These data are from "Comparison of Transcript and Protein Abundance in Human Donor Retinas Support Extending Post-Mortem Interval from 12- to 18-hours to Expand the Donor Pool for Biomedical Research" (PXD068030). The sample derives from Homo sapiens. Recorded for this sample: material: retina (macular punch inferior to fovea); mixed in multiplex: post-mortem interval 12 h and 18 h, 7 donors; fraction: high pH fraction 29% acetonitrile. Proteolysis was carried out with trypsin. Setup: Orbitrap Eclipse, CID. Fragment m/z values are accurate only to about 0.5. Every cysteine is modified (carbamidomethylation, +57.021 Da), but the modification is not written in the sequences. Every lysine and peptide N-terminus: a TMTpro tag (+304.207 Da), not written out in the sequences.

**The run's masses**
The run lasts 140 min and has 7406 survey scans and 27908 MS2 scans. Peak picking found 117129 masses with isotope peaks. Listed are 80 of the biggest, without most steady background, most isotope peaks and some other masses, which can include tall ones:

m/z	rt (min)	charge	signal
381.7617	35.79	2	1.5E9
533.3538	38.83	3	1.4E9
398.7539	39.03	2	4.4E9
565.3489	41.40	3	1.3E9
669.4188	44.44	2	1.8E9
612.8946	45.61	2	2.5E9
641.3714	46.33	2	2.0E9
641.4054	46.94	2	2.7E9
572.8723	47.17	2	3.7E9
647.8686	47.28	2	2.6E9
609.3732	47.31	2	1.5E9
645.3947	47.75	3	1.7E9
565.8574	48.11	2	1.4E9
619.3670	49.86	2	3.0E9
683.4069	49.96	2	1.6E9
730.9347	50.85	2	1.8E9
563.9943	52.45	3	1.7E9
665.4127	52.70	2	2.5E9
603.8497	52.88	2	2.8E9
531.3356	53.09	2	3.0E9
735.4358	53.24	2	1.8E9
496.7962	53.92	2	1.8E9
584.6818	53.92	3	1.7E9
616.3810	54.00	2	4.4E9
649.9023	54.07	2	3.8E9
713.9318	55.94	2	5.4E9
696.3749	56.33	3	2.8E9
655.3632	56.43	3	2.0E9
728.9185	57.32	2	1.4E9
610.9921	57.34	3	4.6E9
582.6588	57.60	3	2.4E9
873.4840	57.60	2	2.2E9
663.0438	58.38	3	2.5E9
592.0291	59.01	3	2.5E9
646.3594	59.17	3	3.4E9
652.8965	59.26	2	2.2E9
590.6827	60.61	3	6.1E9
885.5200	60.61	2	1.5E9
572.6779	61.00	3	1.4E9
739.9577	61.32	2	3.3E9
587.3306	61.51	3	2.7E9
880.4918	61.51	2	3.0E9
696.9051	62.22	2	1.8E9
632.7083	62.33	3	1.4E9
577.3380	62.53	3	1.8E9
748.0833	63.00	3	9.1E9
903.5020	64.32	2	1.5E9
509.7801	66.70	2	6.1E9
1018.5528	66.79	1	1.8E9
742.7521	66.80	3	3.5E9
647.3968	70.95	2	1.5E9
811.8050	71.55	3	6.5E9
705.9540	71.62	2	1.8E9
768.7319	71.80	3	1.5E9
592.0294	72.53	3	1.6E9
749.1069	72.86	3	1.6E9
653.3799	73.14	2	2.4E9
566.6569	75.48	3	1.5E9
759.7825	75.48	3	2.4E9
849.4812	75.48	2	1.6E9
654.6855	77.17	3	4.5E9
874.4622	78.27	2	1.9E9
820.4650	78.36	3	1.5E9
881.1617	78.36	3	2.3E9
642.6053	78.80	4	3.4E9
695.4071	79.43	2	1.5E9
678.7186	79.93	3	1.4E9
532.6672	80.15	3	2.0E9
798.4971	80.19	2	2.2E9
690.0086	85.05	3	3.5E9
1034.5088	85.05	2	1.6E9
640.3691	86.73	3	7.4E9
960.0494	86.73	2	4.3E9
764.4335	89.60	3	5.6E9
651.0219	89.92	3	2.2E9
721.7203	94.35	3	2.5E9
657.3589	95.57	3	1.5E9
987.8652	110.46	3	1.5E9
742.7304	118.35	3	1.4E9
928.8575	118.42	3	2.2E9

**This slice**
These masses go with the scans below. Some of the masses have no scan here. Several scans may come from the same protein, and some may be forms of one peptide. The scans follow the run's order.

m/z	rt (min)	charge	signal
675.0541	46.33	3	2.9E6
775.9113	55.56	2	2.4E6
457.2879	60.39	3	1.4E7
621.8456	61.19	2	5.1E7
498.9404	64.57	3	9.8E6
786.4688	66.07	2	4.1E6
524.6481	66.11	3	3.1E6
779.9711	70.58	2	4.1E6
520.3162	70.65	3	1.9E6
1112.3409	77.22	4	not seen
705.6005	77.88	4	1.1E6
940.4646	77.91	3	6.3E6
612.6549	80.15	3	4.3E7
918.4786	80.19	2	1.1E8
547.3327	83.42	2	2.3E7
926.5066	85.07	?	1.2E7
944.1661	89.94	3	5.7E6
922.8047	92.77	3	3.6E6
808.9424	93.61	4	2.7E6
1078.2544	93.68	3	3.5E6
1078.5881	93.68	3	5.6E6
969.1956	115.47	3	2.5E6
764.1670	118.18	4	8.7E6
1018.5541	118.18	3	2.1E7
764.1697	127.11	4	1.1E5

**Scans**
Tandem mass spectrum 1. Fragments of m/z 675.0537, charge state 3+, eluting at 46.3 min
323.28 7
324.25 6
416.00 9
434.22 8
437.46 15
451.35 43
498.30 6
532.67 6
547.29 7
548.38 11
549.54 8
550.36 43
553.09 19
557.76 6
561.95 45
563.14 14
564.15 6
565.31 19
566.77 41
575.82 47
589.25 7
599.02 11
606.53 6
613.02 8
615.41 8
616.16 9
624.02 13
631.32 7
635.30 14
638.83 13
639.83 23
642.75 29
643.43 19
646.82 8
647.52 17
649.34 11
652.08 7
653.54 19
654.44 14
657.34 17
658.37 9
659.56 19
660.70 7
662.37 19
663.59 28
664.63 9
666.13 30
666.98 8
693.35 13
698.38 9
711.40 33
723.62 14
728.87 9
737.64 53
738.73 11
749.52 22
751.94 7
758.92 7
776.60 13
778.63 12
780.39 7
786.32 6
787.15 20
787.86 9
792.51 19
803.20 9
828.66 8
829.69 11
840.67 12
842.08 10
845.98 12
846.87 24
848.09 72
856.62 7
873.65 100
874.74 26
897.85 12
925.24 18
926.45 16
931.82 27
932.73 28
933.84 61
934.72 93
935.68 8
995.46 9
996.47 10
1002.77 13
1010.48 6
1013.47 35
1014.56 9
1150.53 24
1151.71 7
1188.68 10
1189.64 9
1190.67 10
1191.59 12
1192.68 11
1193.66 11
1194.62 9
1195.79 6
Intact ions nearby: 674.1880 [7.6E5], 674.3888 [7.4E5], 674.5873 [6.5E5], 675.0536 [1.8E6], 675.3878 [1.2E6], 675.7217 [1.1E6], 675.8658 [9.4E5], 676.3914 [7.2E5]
Peak labels: 451.35 -> y1 +K, 550.36 -> y2 +V, 663.59 -> y3 +L, 776.60 -> y4 +L, 873.65 -> y5 +P, 437.46 -> y5++, 606.53 -> y8++ +NSH, 803.20 -> y11++ +ETY, 548.38 -> b2 +NE, 649.34 -> b3 +T, 1013.47 -> b6 +YNS, 1150.53 -> b7 +H, 575.82 -> b7++, 737.64 -> b10++ +PLL, 787.15 -> b11++ +V, 434.22 -> y1-NH3, 856.62 -> y5-NH3, 631.32 -> b3-H2O, 995.46 -> b6-H2O, 498.30 -> b6-H2O++, 566.77 -> b7-H2O++, 615.41 -> b8-H2O++, 664.63 -> y3 iso1, 874.74 -> y5 iso1, 1014.56 -> b6 iso1, 1151.71 -> b7 iso1
Peptide matches:
#1 NETYNSHPLLVK (0.99)
From: THO complex subunit 2 (THOC2, Q8NI27)

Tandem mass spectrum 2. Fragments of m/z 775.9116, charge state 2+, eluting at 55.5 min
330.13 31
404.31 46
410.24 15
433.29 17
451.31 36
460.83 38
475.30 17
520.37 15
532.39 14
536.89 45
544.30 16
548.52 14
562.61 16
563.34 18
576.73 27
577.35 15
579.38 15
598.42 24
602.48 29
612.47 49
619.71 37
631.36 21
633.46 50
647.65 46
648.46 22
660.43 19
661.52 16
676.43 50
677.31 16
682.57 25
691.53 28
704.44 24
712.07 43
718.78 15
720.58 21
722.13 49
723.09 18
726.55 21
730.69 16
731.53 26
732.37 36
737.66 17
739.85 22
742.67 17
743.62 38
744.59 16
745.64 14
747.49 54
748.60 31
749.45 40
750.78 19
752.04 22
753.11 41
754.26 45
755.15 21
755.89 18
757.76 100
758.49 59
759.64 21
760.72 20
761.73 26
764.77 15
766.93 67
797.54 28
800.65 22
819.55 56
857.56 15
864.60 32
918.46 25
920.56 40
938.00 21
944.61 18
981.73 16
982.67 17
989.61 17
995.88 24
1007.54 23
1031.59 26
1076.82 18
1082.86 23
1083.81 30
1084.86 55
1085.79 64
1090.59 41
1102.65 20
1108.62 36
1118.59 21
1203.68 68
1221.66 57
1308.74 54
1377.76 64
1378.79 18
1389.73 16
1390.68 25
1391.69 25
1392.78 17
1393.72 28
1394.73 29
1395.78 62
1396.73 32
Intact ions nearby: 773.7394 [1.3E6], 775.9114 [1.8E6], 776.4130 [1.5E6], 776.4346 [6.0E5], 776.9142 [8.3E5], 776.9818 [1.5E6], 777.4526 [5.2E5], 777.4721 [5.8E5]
Peak labels: 330.13 -> y3 +SSH, 544.30 -> y5 +TI, 631.36 -> y6 +S, 732.37 -> y7 +T, 918.46 -> y8 +W, 1031.59 -> y9 +I, 1118.59 -> y10 +S, 433.29 -> b1 +Q, 520.37 -> b2 +S, 633.46 -> b3 +I, 819.55 -> b4 +W, 920.56 -> b5 +T, 1007.54 -> b6 +S, 1108.62 -> b7 +T, 1221.66 -> b8 +I, 1308.74 -> b9 +S, 1395.78 -> b10 +S, 989.61 -> b6-H2O, 1090.59 -> b7-H2O, 1203.68 -> b8-H2O, 1377.76 -> b10-H2O, 766.93 -> p-H2O++, 1396.73 -> b10 iso1
Peptide matches:
#1 QSIWTSTISSH (0.99)
From: Dihydropteridine reductase (QDPR, P09417)

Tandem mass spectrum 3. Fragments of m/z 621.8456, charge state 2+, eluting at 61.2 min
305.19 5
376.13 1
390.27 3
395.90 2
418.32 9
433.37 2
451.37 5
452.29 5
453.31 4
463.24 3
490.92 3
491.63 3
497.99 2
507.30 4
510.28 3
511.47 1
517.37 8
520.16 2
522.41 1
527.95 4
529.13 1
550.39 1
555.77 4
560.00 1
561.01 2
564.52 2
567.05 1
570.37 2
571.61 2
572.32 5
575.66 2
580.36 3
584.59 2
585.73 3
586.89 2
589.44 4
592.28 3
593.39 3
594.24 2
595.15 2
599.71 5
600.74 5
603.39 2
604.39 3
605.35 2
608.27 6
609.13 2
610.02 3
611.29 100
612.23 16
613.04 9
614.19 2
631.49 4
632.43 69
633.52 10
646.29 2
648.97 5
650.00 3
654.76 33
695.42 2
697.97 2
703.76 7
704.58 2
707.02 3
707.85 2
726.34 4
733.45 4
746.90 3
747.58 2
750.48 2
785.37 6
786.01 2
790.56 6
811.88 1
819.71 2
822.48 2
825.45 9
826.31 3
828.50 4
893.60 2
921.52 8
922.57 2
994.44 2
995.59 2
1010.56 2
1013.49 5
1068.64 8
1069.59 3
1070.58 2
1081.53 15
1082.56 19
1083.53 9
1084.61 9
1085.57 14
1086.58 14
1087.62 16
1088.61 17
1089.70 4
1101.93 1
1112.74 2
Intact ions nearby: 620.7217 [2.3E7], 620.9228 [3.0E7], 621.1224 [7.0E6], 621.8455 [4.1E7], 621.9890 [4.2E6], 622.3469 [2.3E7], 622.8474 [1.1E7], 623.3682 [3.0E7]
Peak labels: 510.28 -> y4, 611.29 -> y5 +T, 726.34 -> y6 +D, 825.45 -> y7 +V, 418.32 -> b1 +L, 517.37 -> b2 +V, 632.43 -> b3 +D, 733.45 -> b4 +T, 790.56 -> b5 +G, 921.52 -> b6 +M, 1068.64 -> b7 +F, 305.19 -> y2-NH3, 593.39 -> y5-H2O, 390.27 -> a1, 604.39 -> a3, 612.23 -> y5 iso1, 633.52 -> b3 iso1, 826.31 -> y7 iso1, 922.57 -> b6 iso1, 1069.59 -> b7 iso1
Peptide matches:
#1 LVDTGMFR (0.99)
From: Retinol dehydrogenase 10 (RDH10, Q8IZV5)

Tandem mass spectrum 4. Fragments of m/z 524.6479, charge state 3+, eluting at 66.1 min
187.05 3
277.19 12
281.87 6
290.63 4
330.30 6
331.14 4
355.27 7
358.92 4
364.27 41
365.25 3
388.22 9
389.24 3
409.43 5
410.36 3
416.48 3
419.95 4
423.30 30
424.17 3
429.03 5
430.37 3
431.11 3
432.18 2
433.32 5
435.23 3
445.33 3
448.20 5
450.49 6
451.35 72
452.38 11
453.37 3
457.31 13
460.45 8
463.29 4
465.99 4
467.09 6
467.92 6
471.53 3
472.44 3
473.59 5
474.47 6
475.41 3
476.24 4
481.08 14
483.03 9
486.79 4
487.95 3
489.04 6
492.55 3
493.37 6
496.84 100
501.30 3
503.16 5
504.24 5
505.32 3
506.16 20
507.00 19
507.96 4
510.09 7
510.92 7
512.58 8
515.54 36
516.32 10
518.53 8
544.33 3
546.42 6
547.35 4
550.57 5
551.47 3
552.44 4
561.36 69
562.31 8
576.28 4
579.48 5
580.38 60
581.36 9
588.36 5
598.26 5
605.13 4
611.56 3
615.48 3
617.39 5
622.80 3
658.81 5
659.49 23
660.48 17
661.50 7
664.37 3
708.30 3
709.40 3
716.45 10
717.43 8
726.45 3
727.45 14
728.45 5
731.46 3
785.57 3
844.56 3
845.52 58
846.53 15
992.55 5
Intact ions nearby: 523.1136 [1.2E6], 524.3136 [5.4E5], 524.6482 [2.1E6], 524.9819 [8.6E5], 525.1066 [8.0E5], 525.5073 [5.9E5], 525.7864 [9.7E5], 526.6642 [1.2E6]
Peak labels: 451.35 -> y1 +K, 580.38 -> y2 +E, 727.45 -> y3 +F, 364.27 -> y3++, 457.31 -> y5++ +GE, 546.42 -> b2 +QL, 659.49 -> b3 +L, 716.45 -> b4 +G, 845.52 -> b5 +E, 423.30 -> b5++, 992.55 -> b6 +F, 496.84 -> b6++, 561.36 -> b7++ +E, 709.40 -> y3-H2O, 452.38 -> y1 iso1, 581.36 -> y2 iso1, 728.45 -> y3 iso1, 846.53 -> b5 iso1
Peptide matches:
#1 QLLGEFEK (0.99)
From: Protein OS-9 (OS9, Q13438)

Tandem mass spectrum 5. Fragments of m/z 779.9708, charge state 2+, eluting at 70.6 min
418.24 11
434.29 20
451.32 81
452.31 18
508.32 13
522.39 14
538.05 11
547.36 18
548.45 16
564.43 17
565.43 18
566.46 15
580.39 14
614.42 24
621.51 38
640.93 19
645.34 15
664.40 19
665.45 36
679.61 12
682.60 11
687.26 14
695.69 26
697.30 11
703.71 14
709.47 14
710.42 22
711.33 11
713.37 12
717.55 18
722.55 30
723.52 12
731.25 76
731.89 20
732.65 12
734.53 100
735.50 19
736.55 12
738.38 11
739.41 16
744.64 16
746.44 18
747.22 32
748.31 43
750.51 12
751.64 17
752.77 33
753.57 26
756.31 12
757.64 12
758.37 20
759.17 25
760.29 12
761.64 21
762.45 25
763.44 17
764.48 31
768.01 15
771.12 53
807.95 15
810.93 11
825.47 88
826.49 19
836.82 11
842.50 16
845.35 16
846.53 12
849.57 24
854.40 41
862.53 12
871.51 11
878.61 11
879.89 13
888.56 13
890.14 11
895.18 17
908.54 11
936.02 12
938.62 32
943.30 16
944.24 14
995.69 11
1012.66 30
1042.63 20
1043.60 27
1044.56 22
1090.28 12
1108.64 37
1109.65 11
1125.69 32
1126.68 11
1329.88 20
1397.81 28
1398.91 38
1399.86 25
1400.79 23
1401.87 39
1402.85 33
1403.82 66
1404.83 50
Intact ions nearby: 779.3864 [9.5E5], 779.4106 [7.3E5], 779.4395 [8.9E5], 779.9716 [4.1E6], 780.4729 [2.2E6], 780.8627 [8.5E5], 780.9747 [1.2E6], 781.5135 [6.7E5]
Peak labels: 451.32 -> y1 +K, 564.43 -> y2 +L, 621.51 -> y3 +G, 734.53 -> y4 +L, 849.57 -> y5 +D, 1012.66 -> y6 +Y, 1125.69 -> y7 +L, 434.29 -> b1 +E, 547.36 -> b2 +L, 710.42 -> b3 +Y, 825.47 -> b4 +D, 938.62 -> b5 +L, 1108.64 -> b7 +GL, 717.55 -> y4-NH3, 771.12 -> p-H2O++, 452.31 -> y1 iso1, 711.33 -> b3 iso1, 735.50 -> y4 iso1, 826.49 -> b4 iso1, 1109.65 -> b7 iso1, 1126.68 -> y7 iso1
Peptide matches:
#1 ELYDLGLK (0.99)
From: DNA ligase 4 (LIG4, P49917)

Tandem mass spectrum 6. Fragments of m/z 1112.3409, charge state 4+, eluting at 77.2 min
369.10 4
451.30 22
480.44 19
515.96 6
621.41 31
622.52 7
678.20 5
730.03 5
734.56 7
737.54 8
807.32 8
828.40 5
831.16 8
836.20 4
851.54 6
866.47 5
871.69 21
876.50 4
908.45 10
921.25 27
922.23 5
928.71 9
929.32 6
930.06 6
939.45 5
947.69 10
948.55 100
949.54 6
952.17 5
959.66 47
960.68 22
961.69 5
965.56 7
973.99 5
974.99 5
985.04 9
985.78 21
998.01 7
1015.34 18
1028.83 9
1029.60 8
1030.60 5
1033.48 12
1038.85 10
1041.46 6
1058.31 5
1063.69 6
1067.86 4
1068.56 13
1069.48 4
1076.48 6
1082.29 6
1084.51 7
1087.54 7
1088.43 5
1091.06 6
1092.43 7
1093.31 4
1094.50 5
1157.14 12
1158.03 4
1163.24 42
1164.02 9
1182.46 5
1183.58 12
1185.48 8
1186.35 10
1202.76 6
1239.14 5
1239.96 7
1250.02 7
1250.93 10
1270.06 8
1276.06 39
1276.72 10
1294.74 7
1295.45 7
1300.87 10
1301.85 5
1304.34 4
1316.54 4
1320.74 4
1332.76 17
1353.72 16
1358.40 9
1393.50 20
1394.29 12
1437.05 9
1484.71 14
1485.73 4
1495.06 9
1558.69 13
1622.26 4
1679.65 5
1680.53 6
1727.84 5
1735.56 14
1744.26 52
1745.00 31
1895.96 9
Peak labels: 451.30 -> y1 +K, 621.41 -> y3 +GL, 734.56 -> y4 +L, 959.66 -> y6 +PQ, 480.44 -> y6++, 1202.76 -> y8 +NE, 730.03 -> y10++ +QQ, 831.16 -> y12++ +SD, 866.47 -> y13++ +A, 973.99 -> y15++ +TN, 1038.85 -> y16++ +E, 1239.14 -> y20++, 737.54 -> b1 +K, 515.96 -> b4++ +PPV, 807.32 -> b9++, 871.69 -> b10++ +E, 921.25 -> b11++ +V, 985.04 -> b12++ +Q, 1028.83 -> b13++ +S, 1300.87 -> b18++, 1393.50 -> b20++ +NA, 1437.05 -> b21++ +S, 1558.69 -> b23++ +DQ, 1622.26 -> b24++ +Q, 1744.26 -> b26++ +NE, 1185.48 -> b16++ or y8-NH3, 622.52 -> y3 iso1, 960.68 -> y6 iso1
Peptide matches:
#1 KPPVPLDWAEVQSQGEETNASDQQNEPQLGLK via the M+1 peak (0.70)
#2 KPPVPLDWAEVQSQGEETN[Deamidated]ASDQQNEPQLGLK (0.10)
From: SUMO-activating enzyme subunit 2 (UBA2, Q9UBT2), if the peptide is right

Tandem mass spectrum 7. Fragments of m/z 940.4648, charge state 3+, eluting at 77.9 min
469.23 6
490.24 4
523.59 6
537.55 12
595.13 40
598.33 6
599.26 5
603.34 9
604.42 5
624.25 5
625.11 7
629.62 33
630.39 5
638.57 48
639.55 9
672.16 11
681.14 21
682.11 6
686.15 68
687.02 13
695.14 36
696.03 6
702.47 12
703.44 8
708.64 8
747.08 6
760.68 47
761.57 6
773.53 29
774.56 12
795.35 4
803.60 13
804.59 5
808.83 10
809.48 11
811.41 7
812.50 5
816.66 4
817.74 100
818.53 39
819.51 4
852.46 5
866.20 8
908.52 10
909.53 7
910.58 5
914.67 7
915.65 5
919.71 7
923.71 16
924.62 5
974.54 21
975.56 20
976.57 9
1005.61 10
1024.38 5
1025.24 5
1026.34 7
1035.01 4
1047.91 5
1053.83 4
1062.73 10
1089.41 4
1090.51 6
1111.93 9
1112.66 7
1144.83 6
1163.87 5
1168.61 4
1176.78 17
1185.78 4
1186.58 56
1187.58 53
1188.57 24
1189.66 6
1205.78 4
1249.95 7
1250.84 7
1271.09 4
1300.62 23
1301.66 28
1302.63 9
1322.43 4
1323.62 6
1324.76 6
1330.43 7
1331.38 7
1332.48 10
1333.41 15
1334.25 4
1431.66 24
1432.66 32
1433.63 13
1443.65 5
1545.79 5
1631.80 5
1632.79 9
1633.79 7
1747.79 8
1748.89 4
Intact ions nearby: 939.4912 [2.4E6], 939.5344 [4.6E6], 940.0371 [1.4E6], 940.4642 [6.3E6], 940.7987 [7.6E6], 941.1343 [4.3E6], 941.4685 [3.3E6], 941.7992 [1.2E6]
Peak labels: 469.23 -> y3 +FFR, 598.33 -> y4 +E, 811.41 -> y6 +NV, 974.54 -> y7 +Y, 1186.58 -> y9 +PD, 1300.62 -> y10 +N, 1431.66 -> y11 +M, 1631.80 -> y13 +SI, 490.24 -> b2 +AN, 603.34 -> b3 +I, 702.47 -> b4 +V, 773.53 -> b5 +A, 537.55 -> b7++ +YH, 595.13 -> b8++ +D, 638.57 -> b9++ +S, 695.14 -> b10++ +I, 760.68 -> b11++ +M, 817.74 -> b12++ +N, 866.20 -> b13++ +P, 923.71 -> b14++ +D, 1111.93 -> b17++ +YNV, 1168.61 -> y9-H2O, 686.15 -> b10-H2O++, 774.56 -> b5 iso1, 1187.58 -> y9 iso1
Peptide matches:
#1 ANIVAYHDSIMNPDYNVEFFR (0.99)
From: SUMO-activating enzyme subunit 2 (UBA2, Q9UBT2)

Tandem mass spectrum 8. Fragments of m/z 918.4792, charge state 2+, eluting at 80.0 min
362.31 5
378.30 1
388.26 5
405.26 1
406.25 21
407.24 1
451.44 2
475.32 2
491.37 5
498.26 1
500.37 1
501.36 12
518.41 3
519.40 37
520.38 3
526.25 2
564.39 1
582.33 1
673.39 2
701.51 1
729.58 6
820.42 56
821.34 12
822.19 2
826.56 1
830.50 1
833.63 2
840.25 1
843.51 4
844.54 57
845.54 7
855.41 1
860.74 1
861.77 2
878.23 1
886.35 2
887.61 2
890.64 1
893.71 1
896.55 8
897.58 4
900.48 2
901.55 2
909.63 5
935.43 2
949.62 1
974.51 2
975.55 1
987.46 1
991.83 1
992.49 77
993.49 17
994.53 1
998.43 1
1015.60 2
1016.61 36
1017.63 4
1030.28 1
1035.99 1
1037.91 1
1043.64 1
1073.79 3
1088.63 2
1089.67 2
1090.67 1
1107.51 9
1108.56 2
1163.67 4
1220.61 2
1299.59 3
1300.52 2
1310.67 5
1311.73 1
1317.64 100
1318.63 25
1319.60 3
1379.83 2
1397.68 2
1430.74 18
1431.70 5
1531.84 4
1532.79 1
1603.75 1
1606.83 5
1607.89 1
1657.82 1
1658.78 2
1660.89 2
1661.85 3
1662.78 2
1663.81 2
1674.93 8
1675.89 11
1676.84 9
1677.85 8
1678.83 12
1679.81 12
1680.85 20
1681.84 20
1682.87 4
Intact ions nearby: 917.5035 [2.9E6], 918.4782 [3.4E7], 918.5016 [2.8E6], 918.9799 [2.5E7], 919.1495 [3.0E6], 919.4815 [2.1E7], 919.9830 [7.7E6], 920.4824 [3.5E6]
Peak labels: 526.25 -> y4, 673.39 -> y5 +F, 820.42 -> y6 +F, 992.49 -> y8 +GD, 1107.51 -> y9 +D, 1220.61 -> y10 +I, 1317.64 -> y11 +P, 1430.74 -> y12 +I, 406.25 -> b1 +T, 519.40 -> b2 +I, 729.58 -> b4 +PI, 844.54 -> b5 +D, 1016.61 -> b7 +GD, 1163.67 -> b8 +F, 1310.67 -> b9 +F, 1661.85 -> b12 +SYT, 1299.59 -> y11-H2O, 501.36 -> b2-H2O, 1379.83 -> b10-H2O, 491.37 -> a2, 909.63 -> p-H2O++, 407.24 -> b1 iso1, 520.38 -> b2 iso1, 821.34 -> y6 iso1, 845.54 -> b5 iso1, 993.49 -> y8 iso1, 1017.63 -> b7 iso1, 1108.56 -> y9 iso1, 1300.52 -> y11-H2O iso1, 1311.73 -> b9 iso1, 1318.63 -> y11 iso1, 1431.70 -> y12 iso1, 1662.78 -> b12 iso1
Peptide matches:
#1 TIPIDGDFFSYTR (0.99)
From: Aldehyde dehydrogenase, mitochondrial (ALDH2, P05091)

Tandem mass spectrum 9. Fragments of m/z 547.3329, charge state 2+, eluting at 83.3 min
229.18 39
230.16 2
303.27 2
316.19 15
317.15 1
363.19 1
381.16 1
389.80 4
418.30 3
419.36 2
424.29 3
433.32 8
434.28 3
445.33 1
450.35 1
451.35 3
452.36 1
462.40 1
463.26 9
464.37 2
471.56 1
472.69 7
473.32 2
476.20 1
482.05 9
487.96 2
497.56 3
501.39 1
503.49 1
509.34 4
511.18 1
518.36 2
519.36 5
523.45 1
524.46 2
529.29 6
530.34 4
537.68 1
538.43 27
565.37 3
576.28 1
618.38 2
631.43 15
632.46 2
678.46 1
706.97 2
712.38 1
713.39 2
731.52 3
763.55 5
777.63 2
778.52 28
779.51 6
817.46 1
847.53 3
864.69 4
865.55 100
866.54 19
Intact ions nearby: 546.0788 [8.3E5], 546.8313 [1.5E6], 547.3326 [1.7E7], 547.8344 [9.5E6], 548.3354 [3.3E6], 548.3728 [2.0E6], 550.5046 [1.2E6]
Peak labels: 229.18 -> y2 +PL, 316.19 -> y3 +S, 463.26 -> y4 +F, 518.36 -> b2 +NV, 631.43 -> b3 +I, 778.52 -> b4 +F, 865.55 -> b5 +S, 847.53 -> b5-H2O, 538.43 -> p-H2O++, 464.37 -> y4 iso1, 632.46 -> b3 iso1, 779.51 -> b4 iso1, 866.54 -> b5 iso1
Peptide matches:
#1 NVIFSPL (0.90)
#2 NVLFSPI (0.10)
From: Alpha-1-antichymotrypsin (SERPINA3, P01011) (or a close relative)

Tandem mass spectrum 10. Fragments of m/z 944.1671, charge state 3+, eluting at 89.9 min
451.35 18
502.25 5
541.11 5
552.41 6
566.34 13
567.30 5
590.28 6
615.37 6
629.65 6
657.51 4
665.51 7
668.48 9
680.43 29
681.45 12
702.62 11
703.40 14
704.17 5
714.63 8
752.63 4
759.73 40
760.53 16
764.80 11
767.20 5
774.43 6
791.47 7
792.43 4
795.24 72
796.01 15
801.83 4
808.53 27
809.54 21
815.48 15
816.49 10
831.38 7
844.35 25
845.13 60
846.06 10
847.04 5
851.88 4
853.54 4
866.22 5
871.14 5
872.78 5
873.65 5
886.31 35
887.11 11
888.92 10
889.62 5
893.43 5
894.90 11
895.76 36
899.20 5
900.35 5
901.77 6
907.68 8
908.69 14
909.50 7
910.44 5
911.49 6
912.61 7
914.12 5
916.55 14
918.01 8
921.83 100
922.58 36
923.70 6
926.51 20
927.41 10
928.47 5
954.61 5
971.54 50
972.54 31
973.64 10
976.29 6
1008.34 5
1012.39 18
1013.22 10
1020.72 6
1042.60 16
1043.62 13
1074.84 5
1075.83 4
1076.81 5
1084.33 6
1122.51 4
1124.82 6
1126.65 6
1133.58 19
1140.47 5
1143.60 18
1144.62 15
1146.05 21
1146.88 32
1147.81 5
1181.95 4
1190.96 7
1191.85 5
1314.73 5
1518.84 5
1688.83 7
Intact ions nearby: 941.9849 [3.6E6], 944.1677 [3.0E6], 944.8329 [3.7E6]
Peak labels: 451.35 -> y1 +K, 566.34 -> y2 +D, 680.43 -> y3 +N, 808.53 -> y4 +Q, 971.54 -> y5 +Y, 1042.60 -> y6 +A, 1143.60 -> y7 +T, 657.51 -> y9++ +AV, 1688.83 -> y12 +DFI, 845.13 -> y12++, 895.76 -> y13++ +T, 668.48 -> b3 +TYV, 815.48 -> b4 +F, 912.61 -> b5 +P, 759.73 -> b10++, 795.24 -> b11++ +A, 894.90 -> b13++ +VT, 1012.39 -> b15++ +AY, 791.47 -> y4-NH3, 921.83 -> b14-H2O++, 567.30 -> y2 iso1, 681.45 -> y3 iso1, 792.43 -> y4-NH3 iso1, 972.54 -> y5 iso1, 1043.62 -> y6 iso1, 1144.62 -> y7 iso1
Peptide matches:
#1 TYVFPETDFIAVTAYQNDK (0.99)
From: T-box transcription factor TBX2 (TBX2, Q13207)

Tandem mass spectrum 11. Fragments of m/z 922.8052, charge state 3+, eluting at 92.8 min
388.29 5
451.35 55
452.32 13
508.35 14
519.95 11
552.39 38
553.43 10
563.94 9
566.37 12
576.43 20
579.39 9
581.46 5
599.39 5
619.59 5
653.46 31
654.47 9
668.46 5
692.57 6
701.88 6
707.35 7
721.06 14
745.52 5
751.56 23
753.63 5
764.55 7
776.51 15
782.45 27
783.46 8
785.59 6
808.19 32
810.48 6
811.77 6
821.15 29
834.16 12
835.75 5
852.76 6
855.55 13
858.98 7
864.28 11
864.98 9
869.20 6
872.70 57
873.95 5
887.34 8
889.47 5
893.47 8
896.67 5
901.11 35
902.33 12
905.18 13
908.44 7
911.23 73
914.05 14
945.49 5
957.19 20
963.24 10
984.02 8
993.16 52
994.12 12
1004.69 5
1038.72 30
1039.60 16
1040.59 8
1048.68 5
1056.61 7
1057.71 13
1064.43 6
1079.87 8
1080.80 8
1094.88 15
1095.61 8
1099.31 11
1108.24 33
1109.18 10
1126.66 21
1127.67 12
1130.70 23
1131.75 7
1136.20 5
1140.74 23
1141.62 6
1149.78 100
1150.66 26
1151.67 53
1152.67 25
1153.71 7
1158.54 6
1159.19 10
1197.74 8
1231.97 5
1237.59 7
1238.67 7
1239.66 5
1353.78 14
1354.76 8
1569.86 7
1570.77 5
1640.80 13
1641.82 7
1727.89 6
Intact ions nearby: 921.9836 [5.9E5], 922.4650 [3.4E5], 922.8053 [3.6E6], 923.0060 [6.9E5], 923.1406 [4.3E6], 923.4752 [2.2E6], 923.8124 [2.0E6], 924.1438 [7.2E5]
Peak labels: 451.35 -> y1 +K, 552.39 -> y2 +T, 653.46 -> y3 +T, 782.45 -> y4 +E, 1039.60 -> y6 +QE, 1126.66 -> y7 +S, 563.94 -> y7++, 1197.74 -> y8 +A, 599.39 -> y8++, 707.35 -> y10++ +SE, 808.19 -> y12++ +SD, 566.37 -> b2 +FN, 810.48 -> b4 +PF, 1038.72 -> b6 +DL, 519.95 -> b6++, 1151.67 -> b7 +I, 576.43 -> b7++, 1238.67 -> b8 +S, 1353.78 -> b9 +D, 721.06 -> b10++ +S, 1569.86 -> b11 +E, 785.59 -> b11++, 1640.80 -> b12 +A, 821.15 -> b12++, 1727.89 -> b13 +S, 993.16 -> b15++ +QE, 1057.71 -> b16++ +E, 1108.24 -> b17++ +T, 764.55 -> y4-H2O, 893.47 -> y5-H2O, 908.44 -> b5-NH3, 668.46 -> b9-H2O++, 776.51 -> b11-H2O++, 855.55 -> b13-H2O++, 984.02 -> b15-H2O++, 1048.68 -> b16-H2O++, 553.43 -> y2 iso1, 654.47 -> y3 iso1, 783.46 -> y4 iso1, 1040.59 -> y6 iso1, 1127.67 -> y7 iso1, 1152.67 -> b7 iso1, 1239.66 -> b8 iso1, 1354.76 -> b9 iso1, 1570.77 -> b11 iso1, 1641.82 -> b12 iso1
Peptide matches:
#1 FNPFDLISDSEASQEETTK (0.99)
From: Protein piccolo (PCLO, Q9Y6V0)

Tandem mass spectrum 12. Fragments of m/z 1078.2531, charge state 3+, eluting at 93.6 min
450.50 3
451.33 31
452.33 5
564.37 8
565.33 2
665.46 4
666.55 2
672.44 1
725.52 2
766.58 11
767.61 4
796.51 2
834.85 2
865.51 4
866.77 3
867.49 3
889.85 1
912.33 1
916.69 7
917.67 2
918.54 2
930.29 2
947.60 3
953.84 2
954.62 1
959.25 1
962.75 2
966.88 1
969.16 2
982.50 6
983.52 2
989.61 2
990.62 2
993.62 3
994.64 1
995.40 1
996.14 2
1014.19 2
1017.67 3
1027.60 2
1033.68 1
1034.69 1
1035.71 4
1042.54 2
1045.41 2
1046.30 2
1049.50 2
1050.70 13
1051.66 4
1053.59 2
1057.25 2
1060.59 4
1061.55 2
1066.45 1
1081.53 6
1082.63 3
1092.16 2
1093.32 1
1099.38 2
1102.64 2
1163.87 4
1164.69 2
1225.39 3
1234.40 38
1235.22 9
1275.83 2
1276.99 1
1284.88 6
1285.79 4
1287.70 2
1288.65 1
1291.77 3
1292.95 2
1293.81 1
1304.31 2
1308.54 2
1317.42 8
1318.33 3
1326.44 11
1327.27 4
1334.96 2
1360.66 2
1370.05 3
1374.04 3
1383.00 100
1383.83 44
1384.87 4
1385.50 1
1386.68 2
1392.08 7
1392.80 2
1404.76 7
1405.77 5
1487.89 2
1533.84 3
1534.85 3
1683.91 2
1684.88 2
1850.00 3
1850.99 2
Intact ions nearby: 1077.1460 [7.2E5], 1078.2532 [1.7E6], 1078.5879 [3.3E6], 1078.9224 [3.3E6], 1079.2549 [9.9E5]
Peak labels: 451.33 -> y1 +K, 564.37 -> y2 +I, 665.46 -> y3 +T, 766.58 -> y4 +T, 865.51 -> y5 +V, 993.62 -> y6 +Q, 1050.70 -> y7 +G, 1163.87 -> y8 +L, 1383.83 -> y10 +GY, 725.52 -> b3 +M[Oxidation]CL, 867.49 -> b5 +AA, 982.50 -> b6 +D, 1081.53 -> b7 +V, 1291.77 -> b9 +PL, 1404.76 -> b10 +I, 1533.84 -> b11 +E, 1850.00 -> b15, 1035.71 -> b17++ +GY, 1092.16 -> b18++ +L, 1234.40 -> b21++ +GQV, 1284.88 -> b22++ +T, 1386.68 -> b10-H2O, 1275.83 -> b22-H2O++, 1326.44 -> b23-H2O++, 1383.00 -> b24-H2O++ or y24-NH3++, 565.33 -> y2 iso1, 666.55 -> y3 iso1, 767.61 -> y4 iso1, 983.52 -> b6 iso1, 994.64 -> y6 iso1, 1051.66 -> y7 iso1, 1082.63 -> b7 iso1, 1164.69 -> y8 iso1, 1292.95 -> b9 iso1, 1384.87 -> y10 iso1, 1405.77 -> b10 iso1, 1534.85 -> b11 iso1, 1850.99 -> b15 iso1
Peptide matches:
#1 M[Oxidation]CLAADVPLIESGTAGYLGQVTTIK (0.99)
From: SUMO-activating enzyme subunit 2 (UBA2, Q9UBT2)

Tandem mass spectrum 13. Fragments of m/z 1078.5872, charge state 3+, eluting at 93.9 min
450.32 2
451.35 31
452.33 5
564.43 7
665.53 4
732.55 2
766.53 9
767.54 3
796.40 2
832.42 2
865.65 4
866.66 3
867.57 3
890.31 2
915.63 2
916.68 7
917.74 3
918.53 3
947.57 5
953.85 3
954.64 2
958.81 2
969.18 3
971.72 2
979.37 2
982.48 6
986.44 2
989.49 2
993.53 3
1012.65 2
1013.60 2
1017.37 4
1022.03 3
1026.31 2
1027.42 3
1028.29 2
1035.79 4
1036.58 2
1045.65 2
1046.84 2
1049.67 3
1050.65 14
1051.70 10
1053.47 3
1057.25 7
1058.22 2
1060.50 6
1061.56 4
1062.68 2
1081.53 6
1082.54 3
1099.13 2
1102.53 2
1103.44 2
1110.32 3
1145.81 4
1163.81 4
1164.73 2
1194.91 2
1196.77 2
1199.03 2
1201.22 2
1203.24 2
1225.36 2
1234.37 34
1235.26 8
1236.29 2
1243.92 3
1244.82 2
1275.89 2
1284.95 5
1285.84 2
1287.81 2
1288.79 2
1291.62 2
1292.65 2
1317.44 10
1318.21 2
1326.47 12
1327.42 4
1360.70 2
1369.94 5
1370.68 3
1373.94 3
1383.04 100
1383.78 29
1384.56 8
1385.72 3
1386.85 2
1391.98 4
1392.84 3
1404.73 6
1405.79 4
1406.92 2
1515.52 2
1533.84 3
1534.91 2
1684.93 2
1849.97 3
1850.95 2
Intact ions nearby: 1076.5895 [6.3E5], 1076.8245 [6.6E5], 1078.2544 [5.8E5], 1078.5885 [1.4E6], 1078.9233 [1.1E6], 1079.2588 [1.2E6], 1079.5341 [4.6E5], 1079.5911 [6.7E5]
Peak labels: 451.35 -> y1 +K, 564.43 -> y2 +I, 665.53 -> y3 +T, 766.53 -> y4 +T, 865.65 -> y5 +V, 993.53 -> y6 +Q, 1050.65 -> y7 +G, 1163.81 -> y8 +L, 1383.78 -> y10 +GY, 971.72 -> y16++, 796.40 -> b4, 867.57 -> b5 +A, 982.48 -> b6 +D, 1081.53 -> b7 +V, 1291.62 -> b9 +PL, 1404.73 -> b10 +I, 1533.84 -> b11 +E, 1849.97 -> b15, 1234.37 -> b21++, 1145.81 -> y8-H2O, 1326.47 -> b23-H2O++, 1383.04 -> b24-H2O++ or y24-NH3++, 767.54 -> y4 iso1, 1051.70 -> y7 iso1, 1082.54 -> b7 iso1, 1164.73 -> y8 iso1, 1405.79 -> b10 iso1, 1534.91 -> b11 iso1, 1850.95 -> b15 iso1
Peptide matches:
#1 M[Oxidation]CLAADVPLIESGTAGYLGQVTTIK via the M+1 peak (0.99)
From: SUMO-activating enzyme subunit 2 (UBA2, Q9UBT2)

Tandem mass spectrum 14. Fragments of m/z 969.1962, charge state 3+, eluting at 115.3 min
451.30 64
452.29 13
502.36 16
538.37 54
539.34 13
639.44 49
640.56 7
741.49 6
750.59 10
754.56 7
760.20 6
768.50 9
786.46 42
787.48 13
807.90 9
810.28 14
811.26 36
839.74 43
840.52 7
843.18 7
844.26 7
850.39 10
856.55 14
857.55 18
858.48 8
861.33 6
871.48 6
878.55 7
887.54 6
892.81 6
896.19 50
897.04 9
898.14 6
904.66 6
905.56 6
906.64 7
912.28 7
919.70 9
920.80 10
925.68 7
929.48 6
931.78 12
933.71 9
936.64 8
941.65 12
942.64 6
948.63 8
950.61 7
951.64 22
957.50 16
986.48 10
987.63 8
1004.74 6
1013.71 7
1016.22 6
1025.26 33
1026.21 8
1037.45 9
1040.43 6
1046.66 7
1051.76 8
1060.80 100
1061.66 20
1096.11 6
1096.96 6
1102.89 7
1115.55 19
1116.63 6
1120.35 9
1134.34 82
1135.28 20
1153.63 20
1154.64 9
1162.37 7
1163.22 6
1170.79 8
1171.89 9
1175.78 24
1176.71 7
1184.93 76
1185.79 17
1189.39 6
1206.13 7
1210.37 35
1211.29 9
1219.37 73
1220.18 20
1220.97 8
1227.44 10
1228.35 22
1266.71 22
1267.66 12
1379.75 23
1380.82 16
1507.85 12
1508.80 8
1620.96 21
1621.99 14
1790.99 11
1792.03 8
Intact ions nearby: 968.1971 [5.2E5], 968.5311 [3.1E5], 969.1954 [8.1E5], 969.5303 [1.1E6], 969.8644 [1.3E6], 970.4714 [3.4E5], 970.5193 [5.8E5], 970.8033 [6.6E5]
Peak labels: 451.30 -> y1 +K, 538.37 -> y2 +S, 639.44 -> y3 +T, 786.46 -> y4 +F, 857.55 -> y5 +A, 986.48 -> y6 +E, 1115.55 -> y7 +E, 933.71 -> y14++, 1162.37 -> y18++, 1040.43 -> b6, 1153.63 -> b7 +I, 1266.71 -> b8 +L, 1379.75 -> b9 +L, 1507.85 -> b10 +Q, 754.56 -> b10++, 1620.96 -> b11 +L, 811.26 -> b11++, 839.74 -> b12++ +G, 1790.99 -> b13 +I, 896.19 -> b13++, 1025.26 -> b15++ +EE, 1060.80 -> b16++ +A, 1134.34 -> b17++ +F, 1184.93 -> b18++ +T, 1228.35 -> b19++ +S, 768.50 -> y4-H2O, 1096.11 -> y17-H2O++, 951.64 -> b14-H2O++, 1016.22 -> b15-H2O++, 1051.76 -> b16-H2O++, 1175.78 -> b18-H2O++, 1219.37 -> b19-H2O++, 452.29 -> y1 iso1, 539.34 -> y2 iso1, 640.56 -> y3 iso1, 787.48 -> y4 iso1, 858.48 -> y5 iso1, 1116.63 -> y7 iso1, 1154.64 -> b7 iso1, 1380.82 -> b9 iso1, 1508.80 -> b10 iso1, 1621.99 -> b11 iso1, 1792.03 -> b13 iso1
Peptide matches:
#1 DYNLN[Deamidated]DILLQLGIEEAFTSK (0.80)
#2 DYN[Deamidated]LNDILLQLGIEEAFTSK (0.15)
From: Alpha-1-antichymotrypsin (SERPINA3, P01011)

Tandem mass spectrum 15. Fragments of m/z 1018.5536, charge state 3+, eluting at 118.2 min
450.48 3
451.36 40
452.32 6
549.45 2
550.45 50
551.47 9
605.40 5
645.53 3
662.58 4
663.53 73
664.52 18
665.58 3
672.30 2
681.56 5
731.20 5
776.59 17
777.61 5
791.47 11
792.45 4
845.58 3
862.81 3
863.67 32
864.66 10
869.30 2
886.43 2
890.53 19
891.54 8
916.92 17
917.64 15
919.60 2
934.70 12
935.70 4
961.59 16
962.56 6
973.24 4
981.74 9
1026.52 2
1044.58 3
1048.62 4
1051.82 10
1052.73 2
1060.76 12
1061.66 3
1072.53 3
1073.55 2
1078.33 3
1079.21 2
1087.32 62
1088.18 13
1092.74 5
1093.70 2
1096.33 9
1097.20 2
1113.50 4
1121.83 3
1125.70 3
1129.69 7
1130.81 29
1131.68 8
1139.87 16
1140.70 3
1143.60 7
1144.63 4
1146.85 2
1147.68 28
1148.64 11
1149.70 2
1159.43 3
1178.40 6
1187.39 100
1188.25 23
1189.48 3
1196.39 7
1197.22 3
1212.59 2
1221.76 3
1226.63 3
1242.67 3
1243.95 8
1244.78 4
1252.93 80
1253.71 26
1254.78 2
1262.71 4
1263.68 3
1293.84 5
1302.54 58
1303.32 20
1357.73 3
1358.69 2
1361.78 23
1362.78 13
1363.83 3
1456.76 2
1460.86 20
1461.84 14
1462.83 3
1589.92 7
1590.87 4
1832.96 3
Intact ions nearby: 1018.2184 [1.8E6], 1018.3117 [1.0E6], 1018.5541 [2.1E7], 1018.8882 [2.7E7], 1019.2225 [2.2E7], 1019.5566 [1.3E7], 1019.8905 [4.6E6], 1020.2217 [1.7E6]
Peak labels: 451.36 -> y1 +K, 550.45 -> y2 +V, 663.53 -> y3 +I, 776.59 -> y4 +I, 863.67 -> y5 +S, 934.70 -> y6 +A, 1092.74 -> y8 +AS, 1221.76 -> y9 +E, 605.40 -> b2 +NW, 791.47 -> b3 +W, 890.53 -> b4 +V, 961.59 -> b5 +A, 1048.62 -> b6 +S, 1147.68 -> b7 +V, 1262.71 -> b8 +D, 1361.78 -> b9 +V, 1460.86 -> b10 +V, 1589.92 -> b11 +E, 1832.96 -> b13 +NE, 916.92 -> b13++, 981.74 -> b14++ +E, 1060.76 -> b16++ +AS, 1096.33 -> b17++ +A, 1139.87 -> b18++ +S, 1252.93 -> b20++ +II, 1302.54 -> b21++ +V, 645.53 -> y3-H2O, 845.58 -> y5-H2O, 1129.69 -> b7-H2O, 1051.82 -> b16-H2O++, 1087.32 -> b17-H2O++, 1130.81 -> b18-H2O++, 1187.39 -> b19-H2O++, 452.32 -> y1 iso1, 551.47 -> y2 iso1, 664.52 -> y3 iso1, 777.61 -> y4 iso1, 792.45 -> b3 iso1, 864.66 -> y5 iso1, 891.54 -> b4 iso1, 935.70 -> y6 iso1, 962.56 -> b5 iso1, 1093.70 -> y8 iso1, 1148.64 -> b7 iso1, 1263.68 -> b8 iso1, 1362.78 -> b9 iso1, 1461.84 -> b10 iso1, 1590.87 -> b11 iso1
Peptide matches:
#1 NWWVASVDVVENEEASASIIVK (0.99)
From: Dihydropteridine reductase (QDPR, P09417)

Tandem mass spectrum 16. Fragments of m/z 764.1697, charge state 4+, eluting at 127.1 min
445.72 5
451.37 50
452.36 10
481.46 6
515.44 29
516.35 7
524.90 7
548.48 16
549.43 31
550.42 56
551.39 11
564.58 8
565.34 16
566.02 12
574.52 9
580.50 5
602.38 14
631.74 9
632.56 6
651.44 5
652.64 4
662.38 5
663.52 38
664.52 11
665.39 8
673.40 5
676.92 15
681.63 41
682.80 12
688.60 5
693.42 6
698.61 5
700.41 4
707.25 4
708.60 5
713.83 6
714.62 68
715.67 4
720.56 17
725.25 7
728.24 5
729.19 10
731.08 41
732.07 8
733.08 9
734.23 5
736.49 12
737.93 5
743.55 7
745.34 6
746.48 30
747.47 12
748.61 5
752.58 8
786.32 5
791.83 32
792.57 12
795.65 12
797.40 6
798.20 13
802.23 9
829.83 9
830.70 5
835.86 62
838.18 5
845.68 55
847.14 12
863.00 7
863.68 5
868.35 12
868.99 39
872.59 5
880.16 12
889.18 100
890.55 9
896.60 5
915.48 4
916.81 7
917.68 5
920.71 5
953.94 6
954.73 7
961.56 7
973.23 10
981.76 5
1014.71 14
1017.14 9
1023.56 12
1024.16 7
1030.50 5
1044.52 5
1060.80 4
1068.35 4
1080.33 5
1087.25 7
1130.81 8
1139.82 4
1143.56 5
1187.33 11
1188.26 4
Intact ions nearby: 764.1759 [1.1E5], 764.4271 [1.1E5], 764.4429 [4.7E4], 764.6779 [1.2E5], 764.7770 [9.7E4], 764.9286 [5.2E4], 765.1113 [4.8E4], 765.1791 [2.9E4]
Same neutral mass as scan 15, at another charge, but 9 min later. Recurring here: scan 15's b4, b5, y1, y2, y3 and y5.
Peak labels: 451.37 -> y1 +K, 550.42 -> y2 +V, 663.52 -> y3 +I, 863.68 -> y5 +SI, 733.08 -> y11++, 847.14 -> y13++ +VE, 896.60 -> y14++ +V, 890.55 -> b4, 961.56 -> b5 +A, 795.65 -> b11++, 1017.14 -> b15++, 1187.33 -> b19-H2O++, 452.36 -> y1 iso1, 551.39 -> y2 iso1, 664.52 -> y3 iso1
Peptide matches:
#1 NWWVASVDVVENEEASASIIVK (0.99)
From: Dihydropteridine reductase (QDPR, P09417)

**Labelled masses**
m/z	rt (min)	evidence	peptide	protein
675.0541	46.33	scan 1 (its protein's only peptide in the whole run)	NETYNSHPLLVK	THOC2 (rests on one peptide)
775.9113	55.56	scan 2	QSIWTSTISSH	QDPR
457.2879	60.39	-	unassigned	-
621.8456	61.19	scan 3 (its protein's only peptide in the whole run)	LVDTGMFR	RDH10 (rests on one peptide)
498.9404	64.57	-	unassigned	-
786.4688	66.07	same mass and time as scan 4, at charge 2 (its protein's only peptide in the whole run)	QLLGEFEK	OS9 (rests on one peptide)
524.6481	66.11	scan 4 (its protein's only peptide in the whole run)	QLLGEFEK	OS9 (rests on one peptide)
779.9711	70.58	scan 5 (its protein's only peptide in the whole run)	ELYDLGLK	LIG4 (rests on one peptide)
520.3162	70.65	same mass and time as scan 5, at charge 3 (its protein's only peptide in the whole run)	ELYDLGLK	LIG4 (rests on one peptide)
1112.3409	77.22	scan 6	KPPVPLDWAEVQSQGEETNASDQQNEPQLGLK via the M+1 peak (uncertain)	UBA2, if the peptide is right
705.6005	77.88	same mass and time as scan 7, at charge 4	ANIVAYHDSIMNPDYNVEFFR	UBA2
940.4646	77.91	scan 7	ANIVAYHDSIMNPDYNVEFFR	UBA2
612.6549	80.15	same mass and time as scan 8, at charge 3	TIPIDGDFFSYTR	ALDH2
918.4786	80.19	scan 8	TIPIDGDFFSYTR	ALDH2
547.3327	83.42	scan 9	NVIFSPL	SERPINA3 (or a close relative)
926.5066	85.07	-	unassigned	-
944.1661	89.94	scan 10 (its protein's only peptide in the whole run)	TYVFPETDFIAVTAYQNDK	TBX2 (rests on one peptide)
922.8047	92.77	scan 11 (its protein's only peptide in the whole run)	FNPFDLISDSEASQEETTK	PCLO (rests on one peptide)
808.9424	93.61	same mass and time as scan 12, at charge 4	M[Oxidation]CLAADVPLIESGTAGYLGQVTTIK	UBA2
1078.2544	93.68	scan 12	M[Oxidation]CLAADVPLIESGTAGYLGQVTTIK	UBA2
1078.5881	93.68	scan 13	M[Oxidation]CLAADVPLIESGTAGYLGQVTTIK via the M+1 peak	UBA2
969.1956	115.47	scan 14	DYNLN[Deamidated]DILLQLGIEEAFTSK (site uncertain)	SERPINA3
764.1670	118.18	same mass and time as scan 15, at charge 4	NWWVASVDVVENEEASASIIVK	QDPR
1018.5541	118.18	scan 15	NWWVASVDVVENEEASASIIVK	QDPR
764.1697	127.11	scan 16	NWWVASVDVVENEEASASIIVK	QDPR

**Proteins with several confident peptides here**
- Scans 2, 15 and 16: 2 peptides of Dihydropteridine reductase (QDPR, P09417). These scans cover residues 34-55 and 110-120 of its 244 residues.
- Scans 7, 12 and 13: 2 peptides of SUMO-activating enzyme subunit 2 (UBA2, Q9UBT2). These scans cover residues 87-107 and 128-152 of its 640 residues. Scan 6 may belong here too.
- Scans 9 and 14: 2 peptides of Alpha-1-antichymotrypsin (SERPINA3, P01011). These scans cover residues 72-78 and 321-340 of its 423 residues. 1 of the peptides could also come from a close relative.